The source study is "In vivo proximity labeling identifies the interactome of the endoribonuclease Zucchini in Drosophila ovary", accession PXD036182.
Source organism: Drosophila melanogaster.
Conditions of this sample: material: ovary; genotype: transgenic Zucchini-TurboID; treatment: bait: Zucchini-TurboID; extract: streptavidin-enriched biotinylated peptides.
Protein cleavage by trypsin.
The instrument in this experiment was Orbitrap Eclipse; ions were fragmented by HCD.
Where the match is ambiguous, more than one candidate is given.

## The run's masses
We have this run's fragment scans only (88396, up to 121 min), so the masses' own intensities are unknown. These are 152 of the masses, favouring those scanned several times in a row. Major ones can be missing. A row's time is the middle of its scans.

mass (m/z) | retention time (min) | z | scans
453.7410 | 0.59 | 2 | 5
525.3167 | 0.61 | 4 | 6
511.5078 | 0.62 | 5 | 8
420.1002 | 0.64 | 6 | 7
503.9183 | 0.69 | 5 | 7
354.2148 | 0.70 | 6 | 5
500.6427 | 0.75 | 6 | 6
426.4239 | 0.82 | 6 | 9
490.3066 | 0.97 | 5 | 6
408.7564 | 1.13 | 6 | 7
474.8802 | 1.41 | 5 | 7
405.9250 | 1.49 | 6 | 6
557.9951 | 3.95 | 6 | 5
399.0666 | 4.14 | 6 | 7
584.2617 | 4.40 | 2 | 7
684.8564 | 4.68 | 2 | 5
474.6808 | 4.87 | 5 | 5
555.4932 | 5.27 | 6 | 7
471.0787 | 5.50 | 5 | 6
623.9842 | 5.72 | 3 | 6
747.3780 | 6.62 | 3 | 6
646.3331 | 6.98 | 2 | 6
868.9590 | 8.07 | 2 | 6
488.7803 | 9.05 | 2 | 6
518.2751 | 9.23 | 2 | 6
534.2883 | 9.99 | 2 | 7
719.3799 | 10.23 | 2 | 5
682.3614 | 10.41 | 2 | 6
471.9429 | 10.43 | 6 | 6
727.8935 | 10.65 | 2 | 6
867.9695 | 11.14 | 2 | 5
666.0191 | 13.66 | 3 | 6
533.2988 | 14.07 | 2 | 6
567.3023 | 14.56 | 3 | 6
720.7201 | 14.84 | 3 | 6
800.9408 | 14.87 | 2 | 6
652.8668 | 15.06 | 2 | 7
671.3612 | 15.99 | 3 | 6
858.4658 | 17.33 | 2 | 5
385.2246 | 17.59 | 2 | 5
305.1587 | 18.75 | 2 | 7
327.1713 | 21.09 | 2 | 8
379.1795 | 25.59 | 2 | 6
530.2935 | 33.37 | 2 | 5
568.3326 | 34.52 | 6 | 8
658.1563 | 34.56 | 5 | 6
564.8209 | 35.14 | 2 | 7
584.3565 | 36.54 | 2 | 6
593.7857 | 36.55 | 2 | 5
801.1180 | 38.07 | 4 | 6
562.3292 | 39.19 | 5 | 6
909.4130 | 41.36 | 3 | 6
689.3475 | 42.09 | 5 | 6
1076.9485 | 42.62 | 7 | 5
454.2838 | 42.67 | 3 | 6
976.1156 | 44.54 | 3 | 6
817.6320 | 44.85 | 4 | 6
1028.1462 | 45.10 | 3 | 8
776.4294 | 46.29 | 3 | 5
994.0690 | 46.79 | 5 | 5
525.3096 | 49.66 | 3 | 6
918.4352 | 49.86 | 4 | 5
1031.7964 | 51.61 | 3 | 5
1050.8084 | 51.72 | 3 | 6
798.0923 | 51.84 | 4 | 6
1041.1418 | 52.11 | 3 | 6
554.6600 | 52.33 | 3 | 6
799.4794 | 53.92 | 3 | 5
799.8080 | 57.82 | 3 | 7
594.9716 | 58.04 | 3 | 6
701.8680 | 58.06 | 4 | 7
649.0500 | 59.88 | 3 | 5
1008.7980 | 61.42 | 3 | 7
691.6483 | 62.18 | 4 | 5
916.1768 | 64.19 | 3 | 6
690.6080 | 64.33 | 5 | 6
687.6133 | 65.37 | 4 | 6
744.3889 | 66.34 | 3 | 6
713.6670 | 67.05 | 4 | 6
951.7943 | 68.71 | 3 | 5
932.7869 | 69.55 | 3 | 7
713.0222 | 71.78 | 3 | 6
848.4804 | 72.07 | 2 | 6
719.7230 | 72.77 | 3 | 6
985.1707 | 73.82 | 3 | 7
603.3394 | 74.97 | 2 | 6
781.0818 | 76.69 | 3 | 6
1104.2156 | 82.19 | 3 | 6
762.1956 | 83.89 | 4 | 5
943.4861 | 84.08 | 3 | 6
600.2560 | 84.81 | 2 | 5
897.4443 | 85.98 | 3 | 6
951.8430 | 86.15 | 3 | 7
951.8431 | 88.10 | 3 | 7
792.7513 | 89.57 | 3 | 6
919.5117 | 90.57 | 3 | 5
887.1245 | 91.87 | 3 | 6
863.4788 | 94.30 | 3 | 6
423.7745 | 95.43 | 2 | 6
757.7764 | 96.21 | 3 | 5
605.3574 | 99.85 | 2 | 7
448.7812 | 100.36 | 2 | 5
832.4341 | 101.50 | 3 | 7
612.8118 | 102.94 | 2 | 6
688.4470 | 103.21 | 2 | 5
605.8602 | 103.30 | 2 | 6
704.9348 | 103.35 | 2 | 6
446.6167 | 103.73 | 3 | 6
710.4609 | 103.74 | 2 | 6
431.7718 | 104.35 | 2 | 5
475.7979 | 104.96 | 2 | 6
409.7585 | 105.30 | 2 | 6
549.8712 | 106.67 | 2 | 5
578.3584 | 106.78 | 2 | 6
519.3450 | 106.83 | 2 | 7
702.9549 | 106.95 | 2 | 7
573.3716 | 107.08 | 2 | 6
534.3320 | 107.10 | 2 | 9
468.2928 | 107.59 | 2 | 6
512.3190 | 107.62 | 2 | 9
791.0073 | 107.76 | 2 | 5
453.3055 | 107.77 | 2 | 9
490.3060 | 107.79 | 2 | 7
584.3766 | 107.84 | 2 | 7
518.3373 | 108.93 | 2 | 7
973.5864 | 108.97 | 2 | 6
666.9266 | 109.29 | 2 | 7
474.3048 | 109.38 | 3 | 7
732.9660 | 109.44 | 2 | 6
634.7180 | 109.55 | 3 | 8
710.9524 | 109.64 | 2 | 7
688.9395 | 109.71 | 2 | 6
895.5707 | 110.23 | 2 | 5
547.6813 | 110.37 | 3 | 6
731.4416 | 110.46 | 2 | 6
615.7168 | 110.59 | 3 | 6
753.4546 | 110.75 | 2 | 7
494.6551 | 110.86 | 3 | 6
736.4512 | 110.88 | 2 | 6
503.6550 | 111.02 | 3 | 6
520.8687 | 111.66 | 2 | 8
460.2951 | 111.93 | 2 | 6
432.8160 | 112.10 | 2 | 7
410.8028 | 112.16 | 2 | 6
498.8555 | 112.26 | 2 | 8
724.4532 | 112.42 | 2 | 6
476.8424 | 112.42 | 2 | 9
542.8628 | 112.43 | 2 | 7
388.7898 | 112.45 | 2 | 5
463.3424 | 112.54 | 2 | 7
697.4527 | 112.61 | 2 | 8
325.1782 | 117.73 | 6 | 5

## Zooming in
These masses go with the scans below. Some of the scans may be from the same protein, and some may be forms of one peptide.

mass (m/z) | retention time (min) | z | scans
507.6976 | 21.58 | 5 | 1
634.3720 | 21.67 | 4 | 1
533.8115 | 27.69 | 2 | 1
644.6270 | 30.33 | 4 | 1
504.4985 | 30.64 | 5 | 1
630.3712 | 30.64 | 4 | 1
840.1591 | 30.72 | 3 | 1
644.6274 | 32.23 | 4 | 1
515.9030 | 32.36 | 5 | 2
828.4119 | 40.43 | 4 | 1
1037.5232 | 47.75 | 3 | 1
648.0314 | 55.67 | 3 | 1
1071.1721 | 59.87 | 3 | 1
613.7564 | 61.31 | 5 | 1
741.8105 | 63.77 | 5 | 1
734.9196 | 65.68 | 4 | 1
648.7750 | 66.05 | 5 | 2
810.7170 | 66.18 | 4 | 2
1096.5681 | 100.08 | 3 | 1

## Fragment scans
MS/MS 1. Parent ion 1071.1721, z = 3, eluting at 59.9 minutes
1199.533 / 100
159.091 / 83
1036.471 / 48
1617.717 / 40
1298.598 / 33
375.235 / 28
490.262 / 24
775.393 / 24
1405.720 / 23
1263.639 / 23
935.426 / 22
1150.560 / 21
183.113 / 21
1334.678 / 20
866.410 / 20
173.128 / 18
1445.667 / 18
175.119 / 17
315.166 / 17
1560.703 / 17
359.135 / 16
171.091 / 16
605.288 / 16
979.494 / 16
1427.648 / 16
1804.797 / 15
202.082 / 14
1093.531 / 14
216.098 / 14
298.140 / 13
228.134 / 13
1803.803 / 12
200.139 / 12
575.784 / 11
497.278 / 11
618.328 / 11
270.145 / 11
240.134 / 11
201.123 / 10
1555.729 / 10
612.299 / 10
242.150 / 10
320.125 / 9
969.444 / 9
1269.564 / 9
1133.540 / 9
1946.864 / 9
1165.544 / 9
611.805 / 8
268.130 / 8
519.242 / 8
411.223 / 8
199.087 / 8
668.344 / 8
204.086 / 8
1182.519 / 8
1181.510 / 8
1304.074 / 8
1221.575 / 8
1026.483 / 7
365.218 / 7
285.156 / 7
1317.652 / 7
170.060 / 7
Rank 1: ITGTGHGNQINGIAAWGDFVYTC(+57.02)GIDDSLR as its M+3 isotope [good, 90%]
Source protein: Actin-interacting protein 1 (flr, Q9VU68)
Peaks accounted for: y1 (175.119), y3 (375.235), y4 (490.262), y5 (605.288), y7 (775.393), y8 (935.426), y9 (1036.471), y10 (1199.533), y11 (1298.598), y12 (1445.667), y13 (1560.703), y14 (1617.717), y15 (1803.803), b9 (866.410), b10 (979.494), b11 (1093.531), b12 (1150.560), b12²⁺ (575.784), b13 (1263.639), b14 (1334.678), b15 (1405.720), y10-H2O (1181.510), y10-NH3 (1182.519), y12-H2O (1427.648), b12-NH3 (1133.540), b14-NH3 (1317.652), internal SL-CO (173.128), internal SL-H2O (183.113), internal IN-CO (200.139), internal SL (201.123), internal GTG (216.098), internal IN (228.134), internal QI (242.150), internal ING (285.156), internal GDF (320.125), internal WGD (359.135), W immonium (159.091), y15 isotope (1804.797)

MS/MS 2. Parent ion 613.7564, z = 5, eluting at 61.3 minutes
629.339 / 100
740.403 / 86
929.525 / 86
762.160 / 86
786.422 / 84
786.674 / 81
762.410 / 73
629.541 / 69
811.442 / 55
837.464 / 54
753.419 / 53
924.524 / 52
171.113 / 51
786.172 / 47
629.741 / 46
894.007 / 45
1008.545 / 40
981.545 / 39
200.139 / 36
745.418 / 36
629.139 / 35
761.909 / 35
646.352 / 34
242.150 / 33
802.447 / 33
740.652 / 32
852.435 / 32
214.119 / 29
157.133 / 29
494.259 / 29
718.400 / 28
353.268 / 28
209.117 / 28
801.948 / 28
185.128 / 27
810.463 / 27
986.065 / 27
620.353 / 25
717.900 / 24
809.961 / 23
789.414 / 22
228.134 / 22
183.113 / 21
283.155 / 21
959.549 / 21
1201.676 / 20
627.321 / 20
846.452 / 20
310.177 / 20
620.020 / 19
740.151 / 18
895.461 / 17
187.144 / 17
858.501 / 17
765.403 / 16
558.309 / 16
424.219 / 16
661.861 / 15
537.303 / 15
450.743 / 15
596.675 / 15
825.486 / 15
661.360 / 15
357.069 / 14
Rank 1: GLAILRNENIIALAC(+57.02)IKELTLVQDQKK [firm, 99%]
Source protein: Actin-interacting protein 1 (flr, Q9VU68)
Peaks accounted for: y5 (646.352), y6 (745.418), y7 (858.501), y8 (959.549), y10 (1201.676), y13²⁺ (801.948), y14²⁺ (837.464), y15²⁺ (894.007), y16²⁺ (929.525), y16³⁺ (620.020), y17²⁺ (986.065), b2 (171.113), b3 (242.150), b9 (981.545), y16³⁺ isotope (620.353), y13²⁺ isotope (802.447)

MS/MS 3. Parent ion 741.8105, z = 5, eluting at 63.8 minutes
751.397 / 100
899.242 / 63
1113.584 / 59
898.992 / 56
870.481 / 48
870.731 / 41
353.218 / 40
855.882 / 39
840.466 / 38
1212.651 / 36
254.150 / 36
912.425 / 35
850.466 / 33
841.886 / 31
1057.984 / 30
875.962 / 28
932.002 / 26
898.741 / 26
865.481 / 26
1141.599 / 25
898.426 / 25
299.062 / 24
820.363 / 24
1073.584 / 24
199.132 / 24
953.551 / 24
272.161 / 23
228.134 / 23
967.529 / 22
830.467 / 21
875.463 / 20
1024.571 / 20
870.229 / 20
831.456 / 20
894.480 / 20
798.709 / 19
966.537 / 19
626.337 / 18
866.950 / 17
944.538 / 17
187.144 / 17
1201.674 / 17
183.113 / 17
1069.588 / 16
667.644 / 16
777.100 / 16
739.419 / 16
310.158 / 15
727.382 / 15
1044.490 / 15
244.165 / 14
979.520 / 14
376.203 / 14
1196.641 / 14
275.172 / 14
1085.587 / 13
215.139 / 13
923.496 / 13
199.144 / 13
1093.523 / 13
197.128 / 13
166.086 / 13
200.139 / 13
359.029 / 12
Rank 1: LNC(+57.02)QPRGLAILRNENIIALAC(+57.02)IKELTLVQDQK [good, 90%]
Source protein: Actin-interacting protein 1 (flr, Q9VU68)
Peaks accounted for: y2 (275.172), y7 (831.456), y8 (944.538), y9 (1073.584), y10 (1201.674), y15²⁺ (865.481), b2 (228.134), b15²⁺ (875.463), b16²⁺ (932.002), b15-NH3²⁺ (866.950), b16-NH3²⁺ (923.496), a2 (200.139), b15²⁺ isotope (875.962)

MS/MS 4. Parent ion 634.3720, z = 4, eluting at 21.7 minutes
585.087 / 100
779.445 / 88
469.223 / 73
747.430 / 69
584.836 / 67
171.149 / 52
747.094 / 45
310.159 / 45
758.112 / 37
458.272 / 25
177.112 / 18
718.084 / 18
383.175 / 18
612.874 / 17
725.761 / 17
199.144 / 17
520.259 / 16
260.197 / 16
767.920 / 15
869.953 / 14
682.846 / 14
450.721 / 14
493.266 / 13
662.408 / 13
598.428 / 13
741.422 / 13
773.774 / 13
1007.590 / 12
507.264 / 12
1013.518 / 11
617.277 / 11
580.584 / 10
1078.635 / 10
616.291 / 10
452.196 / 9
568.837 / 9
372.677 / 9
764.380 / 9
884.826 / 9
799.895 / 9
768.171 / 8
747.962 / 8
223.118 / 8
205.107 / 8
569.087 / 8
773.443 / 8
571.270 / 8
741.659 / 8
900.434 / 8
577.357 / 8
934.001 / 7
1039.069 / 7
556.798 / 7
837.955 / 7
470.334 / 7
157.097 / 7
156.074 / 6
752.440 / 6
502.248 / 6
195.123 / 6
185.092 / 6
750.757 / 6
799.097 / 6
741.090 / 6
Rank 1: VVPSANRAM(+15.99)VGIVAGGGRIDKPILK [good, 90%]
Source protein: Large ribosomal subunit protein uL2 (RpL8, Q9V3G1)
Peaks accounted for: y2 (260.197), y4 (470.334), y5 (598.428), y11²⁺ (577.357), y12²⁺ (612.874), y13²⁺ (662.408), y21³⁺ (718.084), y22³⁺ (747.094), y23³⁺ (779.445), y23⁴⁺ (584.836), b2 (199.144), y11-NH3²⁺ (568.837), a2 (171.149), y23⁴⁺ isotope (585.087), y22³⁺ isotope (747.430)

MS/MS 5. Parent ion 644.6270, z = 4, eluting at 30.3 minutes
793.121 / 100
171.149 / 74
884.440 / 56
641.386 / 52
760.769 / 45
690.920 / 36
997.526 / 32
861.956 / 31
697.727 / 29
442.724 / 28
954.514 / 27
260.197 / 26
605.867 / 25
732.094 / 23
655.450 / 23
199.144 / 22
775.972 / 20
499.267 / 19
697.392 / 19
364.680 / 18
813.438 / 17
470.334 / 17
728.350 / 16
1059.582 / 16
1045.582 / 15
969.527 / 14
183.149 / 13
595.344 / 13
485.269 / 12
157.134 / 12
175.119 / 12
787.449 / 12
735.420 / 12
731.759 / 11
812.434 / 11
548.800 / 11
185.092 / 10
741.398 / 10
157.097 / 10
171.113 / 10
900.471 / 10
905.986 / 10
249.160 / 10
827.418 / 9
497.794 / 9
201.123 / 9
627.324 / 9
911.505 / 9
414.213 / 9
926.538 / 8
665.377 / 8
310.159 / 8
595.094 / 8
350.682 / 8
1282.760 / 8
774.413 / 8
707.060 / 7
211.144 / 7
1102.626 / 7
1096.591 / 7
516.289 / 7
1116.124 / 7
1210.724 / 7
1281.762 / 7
Rank 1: VVPSANRAMVGIVAGGGRIDK(+57.02)PILK [tentative, 40%] or none of these [tentative, 60%]
Source protein: Large ribosomal subunit protein uL2 (RpL8, Q9V3G1), if the peptide is right
Peaks accounted for: y2 (260.197), y4 (470.334), y5 (655.450), y11 (1210.724), y11²⁺ (605.867), y12 (1281.762), y12²⁺ (641.386), y13²⁺ (690.920), y15²⁺ (775.972), y18²⁺ (926.538), y21³⁺ (731.759), y22³⁺ (760.769), y23³⁺ (793.121), y23⁴⁺ (595.094), b2 (199.144), a2 (171.149), internal VG (157.097), internal GI (171.113), internal PI-CO (183.149), internal PS (185.092), internal PI (211.144), y23⁴⁺ isotope (595.344), y21³⁺ isotope (732.094), y12 isotope (1282.760)

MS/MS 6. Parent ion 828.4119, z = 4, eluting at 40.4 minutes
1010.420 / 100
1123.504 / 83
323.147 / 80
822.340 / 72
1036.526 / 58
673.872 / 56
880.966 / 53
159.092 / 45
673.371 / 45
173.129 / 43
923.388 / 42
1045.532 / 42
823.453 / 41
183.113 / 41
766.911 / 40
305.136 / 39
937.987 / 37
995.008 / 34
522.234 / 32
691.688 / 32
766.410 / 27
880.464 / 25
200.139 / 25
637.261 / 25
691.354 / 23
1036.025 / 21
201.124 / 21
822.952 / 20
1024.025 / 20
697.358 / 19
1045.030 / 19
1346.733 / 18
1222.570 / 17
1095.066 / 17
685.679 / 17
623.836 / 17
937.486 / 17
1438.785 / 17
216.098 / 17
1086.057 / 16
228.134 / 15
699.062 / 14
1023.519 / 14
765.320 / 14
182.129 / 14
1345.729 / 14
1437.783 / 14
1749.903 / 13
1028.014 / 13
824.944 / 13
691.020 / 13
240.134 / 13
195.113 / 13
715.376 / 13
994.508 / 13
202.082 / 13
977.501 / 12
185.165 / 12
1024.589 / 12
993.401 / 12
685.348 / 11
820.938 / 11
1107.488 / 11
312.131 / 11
Rank 1: NAHPQSQITRLVWLDNNTVISTGQDC(+57.02)NTK [firm, 99%]
Source protein: Actin-interacting protein 1 (flr, Q9VU68)
Peaks accounted for: y4 (522.234), y5 (637.261), y6 (765.320), y7 (822.340), y8 (923.388), y9 (1010.420), y10 (1123.504), y11 (1222.570), b3 (323.147), b11²⁺ (623.836), b12 (1345.729), b12²⁺ (673.371), b13²⁺ (766.410), b14²⁺ (822.952), b15²⁺ (880.464), b16²⁺ (937.486), b17²⁺ (994.508), b18²⁺ (1045.030), y9-NH3 (993.401), b3-H2O (305.136), b18-H2O²⁺ (1036.025), b18-NH3²⁺ (1036.526), b19-NH3²⁺ (1086.057), internal TV-CO (173.129), internal TV-H2O (183.113), internal TV (201.124), internal QS (216.098), W immonium (159.092), b12²⁺ isotope (673.872), b13²⁺ isotope (766.911), b15²⁺ isotope (880.966), b16²⁺ isotope (937.987), b18²⁺ isotope (1045.532), b12 isotope (1346.733)

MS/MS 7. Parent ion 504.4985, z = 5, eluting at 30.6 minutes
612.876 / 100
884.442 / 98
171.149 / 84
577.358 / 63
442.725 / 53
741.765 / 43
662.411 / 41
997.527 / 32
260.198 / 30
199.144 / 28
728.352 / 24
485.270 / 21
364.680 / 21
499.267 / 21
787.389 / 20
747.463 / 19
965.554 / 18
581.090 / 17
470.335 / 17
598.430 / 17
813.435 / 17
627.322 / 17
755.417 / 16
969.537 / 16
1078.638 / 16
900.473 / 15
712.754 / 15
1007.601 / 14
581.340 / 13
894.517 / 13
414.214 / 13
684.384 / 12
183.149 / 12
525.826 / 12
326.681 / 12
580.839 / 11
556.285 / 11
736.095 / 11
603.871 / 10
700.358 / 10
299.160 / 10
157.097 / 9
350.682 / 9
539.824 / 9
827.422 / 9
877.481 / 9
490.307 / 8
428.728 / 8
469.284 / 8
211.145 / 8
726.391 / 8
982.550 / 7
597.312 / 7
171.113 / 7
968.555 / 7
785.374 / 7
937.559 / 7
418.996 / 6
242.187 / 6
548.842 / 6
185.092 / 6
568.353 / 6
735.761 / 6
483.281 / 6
Relative to scan 4, this peptide measures about 16.00 Da lighter. Recurring here: scan 4's b2, y2, y4, y5, y11²⁺, y12²⁺ and y13²⁺. Moved by the same mass, divided by the ion's charge: that scan's y21³⁺ to 712.754, y22³⁺ to 741.765.
Rank 1: VVPSANRAMVGIVAGGGRIDKPILK [good, 90%]
Source protein: Large ribosomal subunit protein uL2 (RpL8, Q9V3G1)
Peaks accounted for: y2 (260.198), y4 (470.335), y5 (598.430), y10²⁺ (548.842), y11²⁺ (577.358), y12²⁺ (612.876), y13²⁺ (662.411), y15²⁺ (747.463), y21³⁺ (712.754), y22³⁺ (741.765), b2 (199.144), y2-H2O (242.187), y11-H2O²⁺ (568.353), y12-H2O²⁺ (603.871), a2 (171.149), internal VG (157.097), internal GI (171.113), internal PI-CO (183.149), internal PS (185.092), internal PI (211.145), internal PSANRA (597.312)

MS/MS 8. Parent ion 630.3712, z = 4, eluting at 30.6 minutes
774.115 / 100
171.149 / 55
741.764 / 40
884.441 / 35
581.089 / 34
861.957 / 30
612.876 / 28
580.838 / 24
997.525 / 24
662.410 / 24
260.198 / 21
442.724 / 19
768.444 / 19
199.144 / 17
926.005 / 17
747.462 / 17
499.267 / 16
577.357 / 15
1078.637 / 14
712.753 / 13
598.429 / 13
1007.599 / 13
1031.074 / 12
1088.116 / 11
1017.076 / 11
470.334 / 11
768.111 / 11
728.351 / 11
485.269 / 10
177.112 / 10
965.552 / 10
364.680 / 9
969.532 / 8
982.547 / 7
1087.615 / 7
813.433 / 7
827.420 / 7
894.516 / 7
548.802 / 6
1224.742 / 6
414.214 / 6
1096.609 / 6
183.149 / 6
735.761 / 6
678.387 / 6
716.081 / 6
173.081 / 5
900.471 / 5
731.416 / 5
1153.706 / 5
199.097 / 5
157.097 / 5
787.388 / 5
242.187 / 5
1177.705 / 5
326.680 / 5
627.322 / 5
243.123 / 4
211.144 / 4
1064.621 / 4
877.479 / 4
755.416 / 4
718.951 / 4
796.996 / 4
The same neutral mass as scan 7, at another charge and at about the same time. Shared peaks include scan 7's y4, y5, y11²⁺, y12²⁺, y13²⁺, y15²⁺, y21³⁺ and y22³⁺.
Rank 1: VVPSANRAMVGIVAGGGRIDKPILK [firm, 99%]
Source protein: Large ribosomal subunit protein uL2 (RpL8, Q9V3G1)
Peaks accounted for: y2 (260.198), y4 (470.334), y5 (598.429), y11 (1153.706), y11²⁺ (577.357), y12 (1224.742), y12²⁺ (612.876), y13²⁺ (662.410), y14²⁺ (718.951), y15²⁺ (747.462), y16²⁺ (796.996), y21³⁺ (712.753), y22³⁺ (741.764), y23³⁺ (774.115), y23⁴⁺ (580.838), b2 (199.144), y2-H2O (242.187), b19-H2O²⁺ (894.516), a2 (171.149), internal VG (157.097), internal PI-CO (183.149), internal PI (211.144), y23⁴⁺ isotope (581.089)

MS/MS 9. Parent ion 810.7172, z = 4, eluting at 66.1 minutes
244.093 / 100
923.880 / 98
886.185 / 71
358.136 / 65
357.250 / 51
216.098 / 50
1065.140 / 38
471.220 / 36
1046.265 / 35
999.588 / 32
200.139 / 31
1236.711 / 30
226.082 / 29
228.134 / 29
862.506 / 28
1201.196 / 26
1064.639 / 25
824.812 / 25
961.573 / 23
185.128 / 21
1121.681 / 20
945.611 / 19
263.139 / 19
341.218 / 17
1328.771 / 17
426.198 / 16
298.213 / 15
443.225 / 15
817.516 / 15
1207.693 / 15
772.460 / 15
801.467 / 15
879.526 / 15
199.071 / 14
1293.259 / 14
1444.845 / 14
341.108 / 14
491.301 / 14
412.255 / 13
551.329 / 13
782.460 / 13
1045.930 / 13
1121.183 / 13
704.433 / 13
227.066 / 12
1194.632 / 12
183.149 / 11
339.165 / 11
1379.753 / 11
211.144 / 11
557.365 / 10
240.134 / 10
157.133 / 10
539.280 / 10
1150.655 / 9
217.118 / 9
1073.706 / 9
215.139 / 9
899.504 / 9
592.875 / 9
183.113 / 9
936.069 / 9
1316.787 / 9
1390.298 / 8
Rank 1: NENIIALAC(+57.02)IKELTLVQDQKKIFSLPIK [firm, 99%]
Source protein: Actin-interacting protein 1 (flr, Q9VU68)
Peaks accounted for: y3 (357.250), y5 (557.365), y6 (704.433), y7 (817.516), y8 (945.611), y9 (1073.706), y11 (1316.787), y12 (1444.845), y13²⁺ (772.460), y15²⁺ (879.526), y16²⁺ (936.069), y18²⁺ (1064.639), y19²⁺ (1121.183), y20²⁺ (1201.196), y21²⁺ (1236.711), y21³⁺ (824.812), y22²⁺ (1293.259), y22³⁺ (862.506), y23²⁺ (1328.771), y23³⁺ (886.185), y24³⁺ (923.880), y25³⁺ (961.573), y26³⁺ (999.588), b2 (244.093), b3 (358.136), b4 (471.220), y10-NH3²⁺ (592.875), b2-H2O (226.082), b2-NH3 (227.066), b3-NH3 (341.108), a2 (216.098), a4 (443.225), internal IA-CO (157.133), internal LP-CO (183.149), internal IA (185.128), internal NI-CO (200.139), internal LP (211.144), internal LT (215.139), internal NI (228.134), internal IIA (298.213), internal NII (341.218), internal NIIA (412.255), y18²⁺ isotope (1065.140), y19²⁺ isotope (1121.681)

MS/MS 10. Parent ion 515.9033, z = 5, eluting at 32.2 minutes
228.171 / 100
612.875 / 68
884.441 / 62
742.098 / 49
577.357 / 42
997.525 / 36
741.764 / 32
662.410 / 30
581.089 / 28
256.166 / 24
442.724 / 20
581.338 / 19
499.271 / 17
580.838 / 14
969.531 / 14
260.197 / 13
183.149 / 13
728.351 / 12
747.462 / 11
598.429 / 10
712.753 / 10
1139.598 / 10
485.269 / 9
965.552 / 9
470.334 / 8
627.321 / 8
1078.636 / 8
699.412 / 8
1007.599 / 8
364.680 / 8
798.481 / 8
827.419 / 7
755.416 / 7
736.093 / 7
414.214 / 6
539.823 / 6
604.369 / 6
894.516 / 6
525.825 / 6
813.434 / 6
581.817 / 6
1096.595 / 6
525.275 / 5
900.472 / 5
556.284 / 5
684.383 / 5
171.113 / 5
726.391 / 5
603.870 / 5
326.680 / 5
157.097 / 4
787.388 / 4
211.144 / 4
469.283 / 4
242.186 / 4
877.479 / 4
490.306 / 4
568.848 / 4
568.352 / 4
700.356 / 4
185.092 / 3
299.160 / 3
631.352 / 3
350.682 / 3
Relative to scan 7, the neutral mass is about 57.02 Da heavier. The peaks in common include scan 7's y4, y5, y11²⁺, y12²⁺, y13²⁺, y15²⁺, y21³⁺ and y22³⁺. Moved by the same mass: scan 7's b2 to 256.166.
Rank 1: (+57.02)-VVPSANRAMVGIVAGGGRIDKPILK [good, 85%] or none of these [speculative, 15%]
Source protein: Large ribosomal subunit protein uL2 (RpL8, Q9V3G1)
Peaks accounted for: y2 (260.197), y4 (470.334), y5 (598.429), y11²⁺ (577.357), y12²⁺ (612.875), y13²⁺ (662.410), y15²⁺ (747.462), y21³⁺ (712.753), y22³⁺ (741.764), b1 (157.097), b2 (256.166), b11 (1139.598), y2-H2O (242.186), y11-H2O²⁺ (568.352), y11-NH3²⁺ (568.848), y12-H2O²⁺ (603.870), a2 (228.171), internal GI (171.113), internal PI-CO (183.149), internal PS (185.092), internal PI (211.144), y12-H2O²⁺ isotope (604.369), y22³⁺ isotope (742.098)

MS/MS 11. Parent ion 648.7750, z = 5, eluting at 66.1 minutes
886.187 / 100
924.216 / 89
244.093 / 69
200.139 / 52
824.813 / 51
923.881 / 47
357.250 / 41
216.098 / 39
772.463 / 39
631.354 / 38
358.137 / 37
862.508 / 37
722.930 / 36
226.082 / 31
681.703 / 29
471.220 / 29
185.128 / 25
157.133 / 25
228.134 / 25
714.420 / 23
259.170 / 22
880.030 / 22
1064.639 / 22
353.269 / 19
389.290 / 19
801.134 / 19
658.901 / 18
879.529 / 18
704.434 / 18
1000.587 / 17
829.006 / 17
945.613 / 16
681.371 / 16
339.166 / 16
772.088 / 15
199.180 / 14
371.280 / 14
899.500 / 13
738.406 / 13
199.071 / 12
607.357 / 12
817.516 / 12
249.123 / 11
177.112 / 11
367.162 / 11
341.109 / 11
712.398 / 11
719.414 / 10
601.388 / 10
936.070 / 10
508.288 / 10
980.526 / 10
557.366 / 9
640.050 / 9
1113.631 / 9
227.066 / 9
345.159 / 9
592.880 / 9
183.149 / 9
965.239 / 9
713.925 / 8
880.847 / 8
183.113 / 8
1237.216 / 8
Same neutral mass as scan 9, at another charge and at about the same time. The peaks in common include that scan's y13²⁺, y15²⁺, y16²⁺, y18²⁺, y21³⁺, y22³⁺, y23³⁺ and y24³⁺.
Rank 1: NENIIALAC(+57.02)IKELTLVQDQKKIFSLPIK [firm, 99%]
Source protein: Actin-interacting protein 1 (flr, Q9VU68)
Peaks accounted for: y3 (357.250), y5 (557.366), y6 (704.434), y7 (817.516), y8 (945.613), y10²⁺ (601.388), y11²⁺ (658.901), y12²⁺ (722.930), y13²⁺ (772.463), y14²⁺ (829.006), y15²⁺ (879.529), y16²⁺ (936.070), y17²⁺ (1000.587), y18²⁺ (1064.639), y20³⁺ (801.134), y21³⁺ (824.813), y22³⁺ (862.508), y23³⁺ (886.187), y24³⁺ (923.881), b2 (244.093), b3 (358.137), b4 (471.220), y12-H2O²⁺ (713.925), y12-NH3²⁺ (714.420), b2-H2O (226.082), b2-NH3 (227.066), b3-NH3 (341.109), a2 (216.098), internal IA-CO (157.133), internal IA (185.128), internal NI-CO (200.139), internal NI (228.134), internal LAC(+57.02) (345.159), y15²⁺ isotope (880.030), y24³⁺ isotope (924.216)

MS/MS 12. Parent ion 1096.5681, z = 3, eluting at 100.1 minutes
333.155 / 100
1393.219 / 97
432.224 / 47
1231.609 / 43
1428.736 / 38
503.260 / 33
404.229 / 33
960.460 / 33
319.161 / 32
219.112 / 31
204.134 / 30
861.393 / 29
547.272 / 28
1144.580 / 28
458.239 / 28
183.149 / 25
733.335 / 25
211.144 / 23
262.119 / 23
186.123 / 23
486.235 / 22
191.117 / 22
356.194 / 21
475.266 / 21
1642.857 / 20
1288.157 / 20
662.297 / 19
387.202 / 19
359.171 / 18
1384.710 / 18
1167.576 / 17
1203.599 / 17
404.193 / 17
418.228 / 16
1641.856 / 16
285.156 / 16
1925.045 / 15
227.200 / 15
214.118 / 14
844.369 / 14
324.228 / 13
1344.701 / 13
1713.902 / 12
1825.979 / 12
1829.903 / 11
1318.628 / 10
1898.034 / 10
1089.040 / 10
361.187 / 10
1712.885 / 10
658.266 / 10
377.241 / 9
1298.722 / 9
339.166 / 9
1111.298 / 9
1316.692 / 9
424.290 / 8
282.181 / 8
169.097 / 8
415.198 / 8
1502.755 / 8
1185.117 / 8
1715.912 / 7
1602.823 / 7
Rank 1: not identified

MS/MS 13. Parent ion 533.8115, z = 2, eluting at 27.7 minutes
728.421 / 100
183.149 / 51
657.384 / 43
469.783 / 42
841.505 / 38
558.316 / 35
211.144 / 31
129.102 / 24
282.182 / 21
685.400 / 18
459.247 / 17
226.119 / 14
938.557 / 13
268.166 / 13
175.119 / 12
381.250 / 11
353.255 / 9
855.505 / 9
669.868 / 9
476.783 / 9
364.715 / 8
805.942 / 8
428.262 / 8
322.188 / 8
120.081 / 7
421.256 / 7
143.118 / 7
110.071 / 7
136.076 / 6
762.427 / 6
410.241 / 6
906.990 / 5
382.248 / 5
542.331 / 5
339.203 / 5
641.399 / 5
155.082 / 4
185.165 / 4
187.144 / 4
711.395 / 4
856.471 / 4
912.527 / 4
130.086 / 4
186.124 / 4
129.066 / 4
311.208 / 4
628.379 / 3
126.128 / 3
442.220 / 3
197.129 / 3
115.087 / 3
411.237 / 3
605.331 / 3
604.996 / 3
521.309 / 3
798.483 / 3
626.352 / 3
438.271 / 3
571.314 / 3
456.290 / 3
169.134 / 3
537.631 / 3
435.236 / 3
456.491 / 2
Rank 1: GAPLAVVHFR [firm, 99%]
Source protein: Large ribosomal subunit protein uL2 (RpL8, Q9V3G1)
Peaks accounted for: y1 (175.119), y2 (322.188), y3 (459.247), y4 (558.316), y5 (657.384), y6 (728.421), y6²⁺ (364.715), y7 (841.505), y7²⁺ (421.256), y8 (938.557), y8²⁺ (469.783), b2 (129.066), b3 (226.119), b4 (339.203), b5 (410.241), y3-NH3 (442.220), y6-NH3 (711.395), a4 (311.208), a5 (382.248), internal PL-CO (183.149), internal PL (211.144), internal APL (282.182), internal PLAV (381.250), H immonium (110.071), F immonium (120.081)

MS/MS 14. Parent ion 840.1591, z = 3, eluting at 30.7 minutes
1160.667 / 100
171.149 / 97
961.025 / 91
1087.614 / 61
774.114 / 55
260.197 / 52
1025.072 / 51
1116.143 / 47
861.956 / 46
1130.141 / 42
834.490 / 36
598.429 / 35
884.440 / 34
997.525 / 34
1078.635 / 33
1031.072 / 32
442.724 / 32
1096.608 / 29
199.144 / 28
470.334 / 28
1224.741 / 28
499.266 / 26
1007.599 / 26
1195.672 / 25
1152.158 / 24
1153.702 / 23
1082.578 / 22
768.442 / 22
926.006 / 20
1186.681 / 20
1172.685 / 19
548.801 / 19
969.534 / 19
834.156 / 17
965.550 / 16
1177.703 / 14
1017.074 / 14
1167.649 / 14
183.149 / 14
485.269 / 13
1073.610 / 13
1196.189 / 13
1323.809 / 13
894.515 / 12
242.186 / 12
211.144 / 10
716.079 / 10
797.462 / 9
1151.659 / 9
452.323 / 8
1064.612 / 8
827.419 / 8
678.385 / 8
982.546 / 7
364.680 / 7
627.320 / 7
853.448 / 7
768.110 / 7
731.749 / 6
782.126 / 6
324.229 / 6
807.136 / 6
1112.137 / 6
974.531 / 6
Same neutral mass as scan 8, in a different charge state and at about the same time. Shared peaks include scan 8's b2, y2, y4, y5, y11, y12 and y23³⁺.
Rank 1: VVPSANRAMVGIVAGGGRIDKPILK [good, 90%]
Source protein: Large ribosomal subunit protein uL2 (RpL8, Q9V3G1)
Peaks accounted for: y2 (260.197), y4 (470.334), y5 (598.429), y11 (1153.702), y12 (1224.741), y13 (1323.809), y22²⁺ (1112.137), y23²⁺ (1160.667), y23³⁺ (774.114), y24³⁺ (807.136), b2 (199.144), b11 (1082.578), b20²⁺ (961.025), b21²⁺ (1025.072), b23²⁺ (1130.141), b24²⁺ (1186.681), y2-H2O (242.186), y4-H2O (452.323), y23-H2O²⁺ (1151.659), y23-NH3²⁺ (1152.158), a2 (171.149), p-H2O³⁺ (834.156), p-NH3³⁺ (834.490), internal PI-CO (183.149), internal PI (211.144), internal PIL (324.229)

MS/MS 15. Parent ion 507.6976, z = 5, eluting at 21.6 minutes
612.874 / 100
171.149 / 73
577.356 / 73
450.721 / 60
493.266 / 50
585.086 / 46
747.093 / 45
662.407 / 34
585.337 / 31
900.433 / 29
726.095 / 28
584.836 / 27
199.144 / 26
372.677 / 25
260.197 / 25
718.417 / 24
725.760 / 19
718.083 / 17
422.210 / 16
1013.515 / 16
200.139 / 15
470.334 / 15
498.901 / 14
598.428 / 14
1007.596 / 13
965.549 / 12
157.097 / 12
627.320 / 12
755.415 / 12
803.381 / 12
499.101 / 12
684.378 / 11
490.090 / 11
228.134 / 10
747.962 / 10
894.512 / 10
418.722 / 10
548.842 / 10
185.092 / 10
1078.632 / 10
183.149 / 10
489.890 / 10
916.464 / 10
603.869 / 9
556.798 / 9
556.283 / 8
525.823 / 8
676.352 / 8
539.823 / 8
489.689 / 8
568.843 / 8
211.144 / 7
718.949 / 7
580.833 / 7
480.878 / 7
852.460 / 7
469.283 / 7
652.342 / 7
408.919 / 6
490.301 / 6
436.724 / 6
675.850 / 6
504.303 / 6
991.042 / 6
Same neutral mass as scan 4, at another charge and at about the same time. The peaks in common include that scan's y2, y4, y5, y11²⁺, y12²⁺, y13²⁺, y21³⁺ and y22³⁺.
Rank 1: VVPSANRAM(+15.99)VGIVAGGGRIDKPILK [good, 90%]
Source protein: Large ribosomal subunit protein uL2 (RpL8, Q9V3G1)
Peaks accounted for: y2 (260.197), y4 (470.334), y5 (598.428), y10²⁺ (548.842), y11²⁺ (577.356), y12²⁺ (612.874), y12³⁺ (408.919), y13²⁺ (662.407), y14²⁺ (718.949), y21³⁺ (718.083), y22³⁺ (747.093), b2 (199.144), y11-NH3²⁺ (568.843), y12-H2O²⁺ (603.869), a2 (171.149), internal VAG (228.134), y21³⁺ isotope (718.417)

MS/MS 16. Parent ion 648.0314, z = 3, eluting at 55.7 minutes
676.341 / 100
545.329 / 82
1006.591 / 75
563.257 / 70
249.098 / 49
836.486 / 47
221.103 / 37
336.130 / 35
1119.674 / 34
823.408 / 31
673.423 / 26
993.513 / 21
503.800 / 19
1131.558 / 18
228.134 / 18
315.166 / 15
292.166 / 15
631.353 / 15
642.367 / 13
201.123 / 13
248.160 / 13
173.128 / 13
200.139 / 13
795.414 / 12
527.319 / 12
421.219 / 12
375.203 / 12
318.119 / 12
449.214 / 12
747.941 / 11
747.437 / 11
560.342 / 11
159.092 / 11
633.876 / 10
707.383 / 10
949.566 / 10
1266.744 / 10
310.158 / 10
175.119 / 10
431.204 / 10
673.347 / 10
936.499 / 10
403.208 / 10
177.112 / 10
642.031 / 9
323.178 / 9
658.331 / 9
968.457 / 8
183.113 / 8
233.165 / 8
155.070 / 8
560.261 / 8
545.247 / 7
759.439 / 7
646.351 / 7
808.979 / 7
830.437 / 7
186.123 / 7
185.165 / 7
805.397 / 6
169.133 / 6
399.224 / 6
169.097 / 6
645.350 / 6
Rank 1: (-17.03)-QHSINLFLGIYKPSLTK [firm, 99%]
Source protein: FIG4 phosphoinositide 5-phosphatase (FIG4, Q9VR06)
Peaks accounted for: y2 (248.160), y5 (545.329), y6 (673.423), y7 (836.486), y8 (949.566), y9 (1006.591), y9²⁺ (503.800), y10 (1119.674), y10²⁺ (560.342), y11 (1266.744), y11²⁺ (633.876), y13²⁺ (747.437), b2 (249.098), b3 (336.130), b4 (449.214), b5 (563.257), b6 (676.341), b7 (823.408), b8 (936.499), b9 (993.513), y5-H2O (527.319), b3-H2O (318.119), b4-H2O (431.204), b5-H2O (545.247), b6-H2O (658.331), b7-H2O (805.397), a2 (221.103), a4 (421.219), a7 (795.414), p-H2O³⁺ (642.031), internal SI-CO (173.128), internal SI-H2O (183.113), internal IN-CO (200.139), internal SI (201.123), internal IN (228.134), internal YK (292.166), internal SIN (315.166), internal NLF (375.203), internal PSLT (399.224), p-H2O³⁺ isotope (642.367), y13²⁺ isotope (747.941)

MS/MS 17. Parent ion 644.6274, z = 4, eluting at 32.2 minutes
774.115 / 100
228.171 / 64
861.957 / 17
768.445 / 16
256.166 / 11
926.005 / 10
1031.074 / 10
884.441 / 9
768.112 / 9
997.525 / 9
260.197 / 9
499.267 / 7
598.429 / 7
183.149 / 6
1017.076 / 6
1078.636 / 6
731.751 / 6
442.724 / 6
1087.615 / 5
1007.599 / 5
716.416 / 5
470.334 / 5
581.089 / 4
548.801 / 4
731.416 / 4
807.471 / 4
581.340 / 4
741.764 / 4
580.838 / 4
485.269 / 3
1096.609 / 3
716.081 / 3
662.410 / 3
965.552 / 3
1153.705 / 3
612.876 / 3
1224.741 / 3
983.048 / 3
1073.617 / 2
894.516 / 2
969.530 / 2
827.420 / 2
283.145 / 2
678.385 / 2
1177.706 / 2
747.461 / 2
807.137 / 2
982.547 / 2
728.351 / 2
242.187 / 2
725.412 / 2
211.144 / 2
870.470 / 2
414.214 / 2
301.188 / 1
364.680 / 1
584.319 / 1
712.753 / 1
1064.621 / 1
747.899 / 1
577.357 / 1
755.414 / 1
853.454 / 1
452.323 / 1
Rank 1: (+57.02)-VVPSANRAMVGIVAGGGRIDKPILK [speculative, 35%] or none of these [fair, 65%]
Source protein: Large ribosomal subunit protein uL2 (RpL8, Q9V3G1), if the peptide is right
Peaks accounted for: y2 (260.197), y4 (470.334), y5 (598.429), y11 (1153.705), y11²⁺ (577.357), y12 (1224.741), y12²⁺ (612.876), y13²⁺ (662.410), y15²⁺ (747.461), y21³⁺ (712.753), y22³⁺ (741.764), y23³⁺ (774.115), y23⁴⁺ (580.838), y24³⁺ (807.137), b2 (256.166), y2-H2O (242.187), y4-H2O (452.323), a2 (228.171), internal PI-CO (183.149), internal PI (211.144), y23⁴⁺ isotope (581.089), y23⁴⁺ 2nd isotope (581.340), y24³⁺ isotope (807.471)

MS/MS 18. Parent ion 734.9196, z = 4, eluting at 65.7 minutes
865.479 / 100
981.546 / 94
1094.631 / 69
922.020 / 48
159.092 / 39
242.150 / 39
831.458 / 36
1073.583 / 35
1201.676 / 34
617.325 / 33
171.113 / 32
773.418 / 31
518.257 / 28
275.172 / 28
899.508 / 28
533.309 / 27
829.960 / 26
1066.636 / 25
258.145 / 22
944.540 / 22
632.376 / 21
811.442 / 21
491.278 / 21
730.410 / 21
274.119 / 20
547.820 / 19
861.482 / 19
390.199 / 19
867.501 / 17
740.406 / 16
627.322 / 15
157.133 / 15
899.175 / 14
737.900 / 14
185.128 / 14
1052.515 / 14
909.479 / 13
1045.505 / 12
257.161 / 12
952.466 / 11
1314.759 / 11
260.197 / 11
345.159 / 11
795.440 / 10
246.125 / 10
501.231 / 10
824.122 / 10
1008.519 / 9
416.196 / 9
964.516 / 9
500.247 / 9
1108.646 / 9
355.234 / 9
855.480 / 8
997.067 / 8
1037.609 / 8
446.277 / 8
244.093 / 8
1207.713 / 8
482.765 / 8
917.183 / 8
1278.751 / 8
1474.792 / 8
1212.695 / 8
Compared with scan 2, this peptide measures about 128.10 Da lighter. The peaks in common include that scan's b2, b3 and b9. Moved by the same mass: that scan's y5 to 518.257 (y4 here), y6 to 617.325 (y5 here), y7 to 730.410 (y6 here), y8 to 831.458 (y7 here), y10 to 1073.583 (y9 here).
Rank 1: GLAILRNENIIALAC(+57.02)IKELTLVQDQK [firm, 99%]
Source protein: Actin-interacting protein 1 (flr, Q9VU68)
Peaks accounted for: y2 (275.172), y3 (390.199), y4 (518.257), y5 (617.325), y6 (730.410), y7 (831.458), y8 (944.540), y9 (1073.583), y10 (1201.676), y11 (1314.759), y12 (1474.792), y12²⁺ (737.900), y13²⁺ (773.418), y14²⁺ (829.960), y15²⁺ (865.479), y16²⁺ (922.020), y22³⁺ (861.482), y23³⁺ (899.175), b2 (171.113), b3 (242.150), b4 (355.234), b8 (867.501), b9 (981.546), b9²⁺ (491.278), b10 (1094.631), b10²⁺ (547.820), b11 (1207.713), b12 (1278.751), b18²⁺ (997.067), y2-H2O (257.161), y2-NH3 (258.145), y4-H2O (500.247), y4-NH3 (501.231), b9-NH3 (964.516), b9-NH3²⁺ (482.765), a10 (1066.636), internal LA-CO (157.133), internal LA (185.128), internal NE (244.093), internal C(+57.02)I-CO (246.125), internal C(+57.02)I (274.119), internal LAC(+57.02) (345.159), internal ALAC(+57.02) (416.196), y23³⁺ isotope (899.508)

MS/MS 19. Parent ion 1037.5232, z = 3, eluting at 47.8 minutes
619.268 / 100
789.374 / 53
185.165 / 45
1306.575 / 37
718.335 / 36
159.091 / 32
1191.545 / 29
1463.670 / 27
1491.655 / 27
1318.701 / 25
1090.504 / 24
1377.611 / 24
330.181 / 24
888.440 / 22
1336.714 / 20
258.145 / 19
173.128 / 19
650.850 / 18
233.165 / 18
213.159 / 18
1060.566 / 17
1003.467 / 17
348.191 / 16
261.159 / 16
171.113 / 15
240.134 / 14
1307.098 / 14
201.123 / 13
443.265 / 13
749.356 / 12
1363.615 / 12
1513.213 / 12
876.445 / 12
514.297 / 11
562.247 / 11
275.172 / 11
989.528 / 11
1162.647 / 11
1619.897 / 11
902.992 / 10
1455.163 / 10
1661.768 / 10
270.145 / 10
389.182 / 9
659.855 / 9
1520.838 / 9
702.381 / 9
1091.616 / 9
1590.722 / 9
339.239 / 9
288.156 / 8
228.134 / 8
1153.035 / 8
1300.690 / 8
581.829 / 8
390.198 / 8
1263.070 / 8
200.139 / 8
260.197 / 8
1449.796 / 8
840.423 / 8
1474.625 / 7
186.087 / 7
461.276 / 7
Rank 1: IFSLPIKYEASSIAVNADTSDVAVGGDDQK [firm, 99%]
Source protein: Actin-interacting protein 1 (flr, Q9VU68)
Peaks accounted for: y2 (275.172), y3 (390.198), y5 (562.247), y6 (619.268), y7 (718.335), y8 (789.374), y9 (888.440), y10 (1003.467), y11 (1090.504), y12 (1191.545), y13 (1306.575), y14 (1377.611), y15 (1491.655), y16 (1590.722), y17 (1661.768), b2 (261.159), b3 (348.191), b4 (461.276), b9 (1091.616), b10 (1162.647), b10²⁺ (581.829), b12 (1336.714), b13 (1449.796), b14 (1520.838), b15 (1619.897), b17²⁺ (902.992), y2-NH3 (258.145), y15-NH3 (1474.625), b3-H2O (330.181), b4-H2O (443.265), b12-H2O (1318.701), b12-H2O²⁺ (659.855), a2 (233.165), internal AV (171.113), internal SL-CO (173.128), internal NA (186.087), internal SL (201.123), internal AVG (228.134), internal SSI-H2O (270.145), internal SSI (288.156), internal PIK (339.239), internal PIKYEA (702.381)

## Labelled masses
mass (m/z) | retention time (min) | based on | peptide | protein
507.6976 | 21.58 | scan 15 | VVPSANRAM(+15.99)VGIVAGGGRIDKPILK | RpL8
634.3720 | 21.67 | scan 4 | VVPSANRAM(+15.99)VGIVAGGGRIDKPILK | RpL8
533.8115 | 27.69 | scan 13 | GAPLAVVHFR | RpL8
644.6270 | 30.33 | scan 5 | VVPSANRAMVGIVAGGGRIDK(+57.02)PILK (only a guess) | RpL8, if the peptide is right
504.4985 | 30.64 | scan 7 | VVPSANRAMVGIVAGGGRIDKPILK | RpL8
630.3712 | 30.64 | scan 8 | VVPSANRAMVGIVAGGGRIDKPILK | RpL8
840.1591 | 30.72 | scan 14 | VVPSANRAMVGIVAGGGRIDKPILK | RpL8
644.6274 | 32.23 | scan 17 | (+57.02)-VVPSANRAMVGIVAGGGRIDKPILK (only a guess) | RpL8, if the peptide is right
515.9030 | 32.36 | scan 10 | (+57.02)-VVPSANRAMVGIVAGGGRIDKPILK | RpL8
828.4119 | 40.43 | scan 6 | NAHPQSQITRLVWLDNNTVISTGQDC(+57.02)NTK | flr
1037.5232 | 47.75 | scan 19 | IFSLPIKYEASSIAVNADTSDVAVGGDDQK | flr
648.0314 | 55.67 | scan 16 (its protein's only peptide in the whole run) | (-17.03)-QHSINLFLGIYKPSLTK | FIG4 (rests on one peptide)
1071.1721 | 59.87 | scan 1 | ITGTGHGNQINGIAAWGDFVYTC(+57.02)GIDDSLR as its M+3 isotope | flr
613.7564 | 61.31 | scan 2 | GLAILRNENIIALAC(+57.02)IKELTLVQDQKK | flr
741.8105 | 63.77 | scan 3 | LNC(+57.02)QPRGLAILRNENIIALAC(+57.02)IKELTLVQDQK | flr
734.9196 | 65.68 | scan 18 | GLAILRNENIIALAC(+57.02)IKELTLVQDQK | flr
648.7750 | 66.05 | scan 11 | NENIIALAC(+57.02)IKELTLVQDQKKIFSLPIK | flr
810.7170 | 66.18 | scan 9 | NENIIALAC(+57.02)IKELTLVQDQKKIFSLPIK | flr
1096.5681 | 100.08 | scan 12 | no label | -

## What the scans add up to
- Scans 1, 2, 3, 6, 9, 11, 18 and 19: 7 peptides of Actin-interacting protein 1 (flr, Q9VU68). These scans cover residues 362-391, 407-469 and 573-601 of its 608 residues.
- Scans 4, 7, 8, 10, 13, 14 and 15: 2 peptides of Large ribosomal subunit protein uL2 (RpL8, Q9V3G1). These scans cover residues 55-64 and 157-181 of its 256 residues. Scans 5 and 17 may belong here too.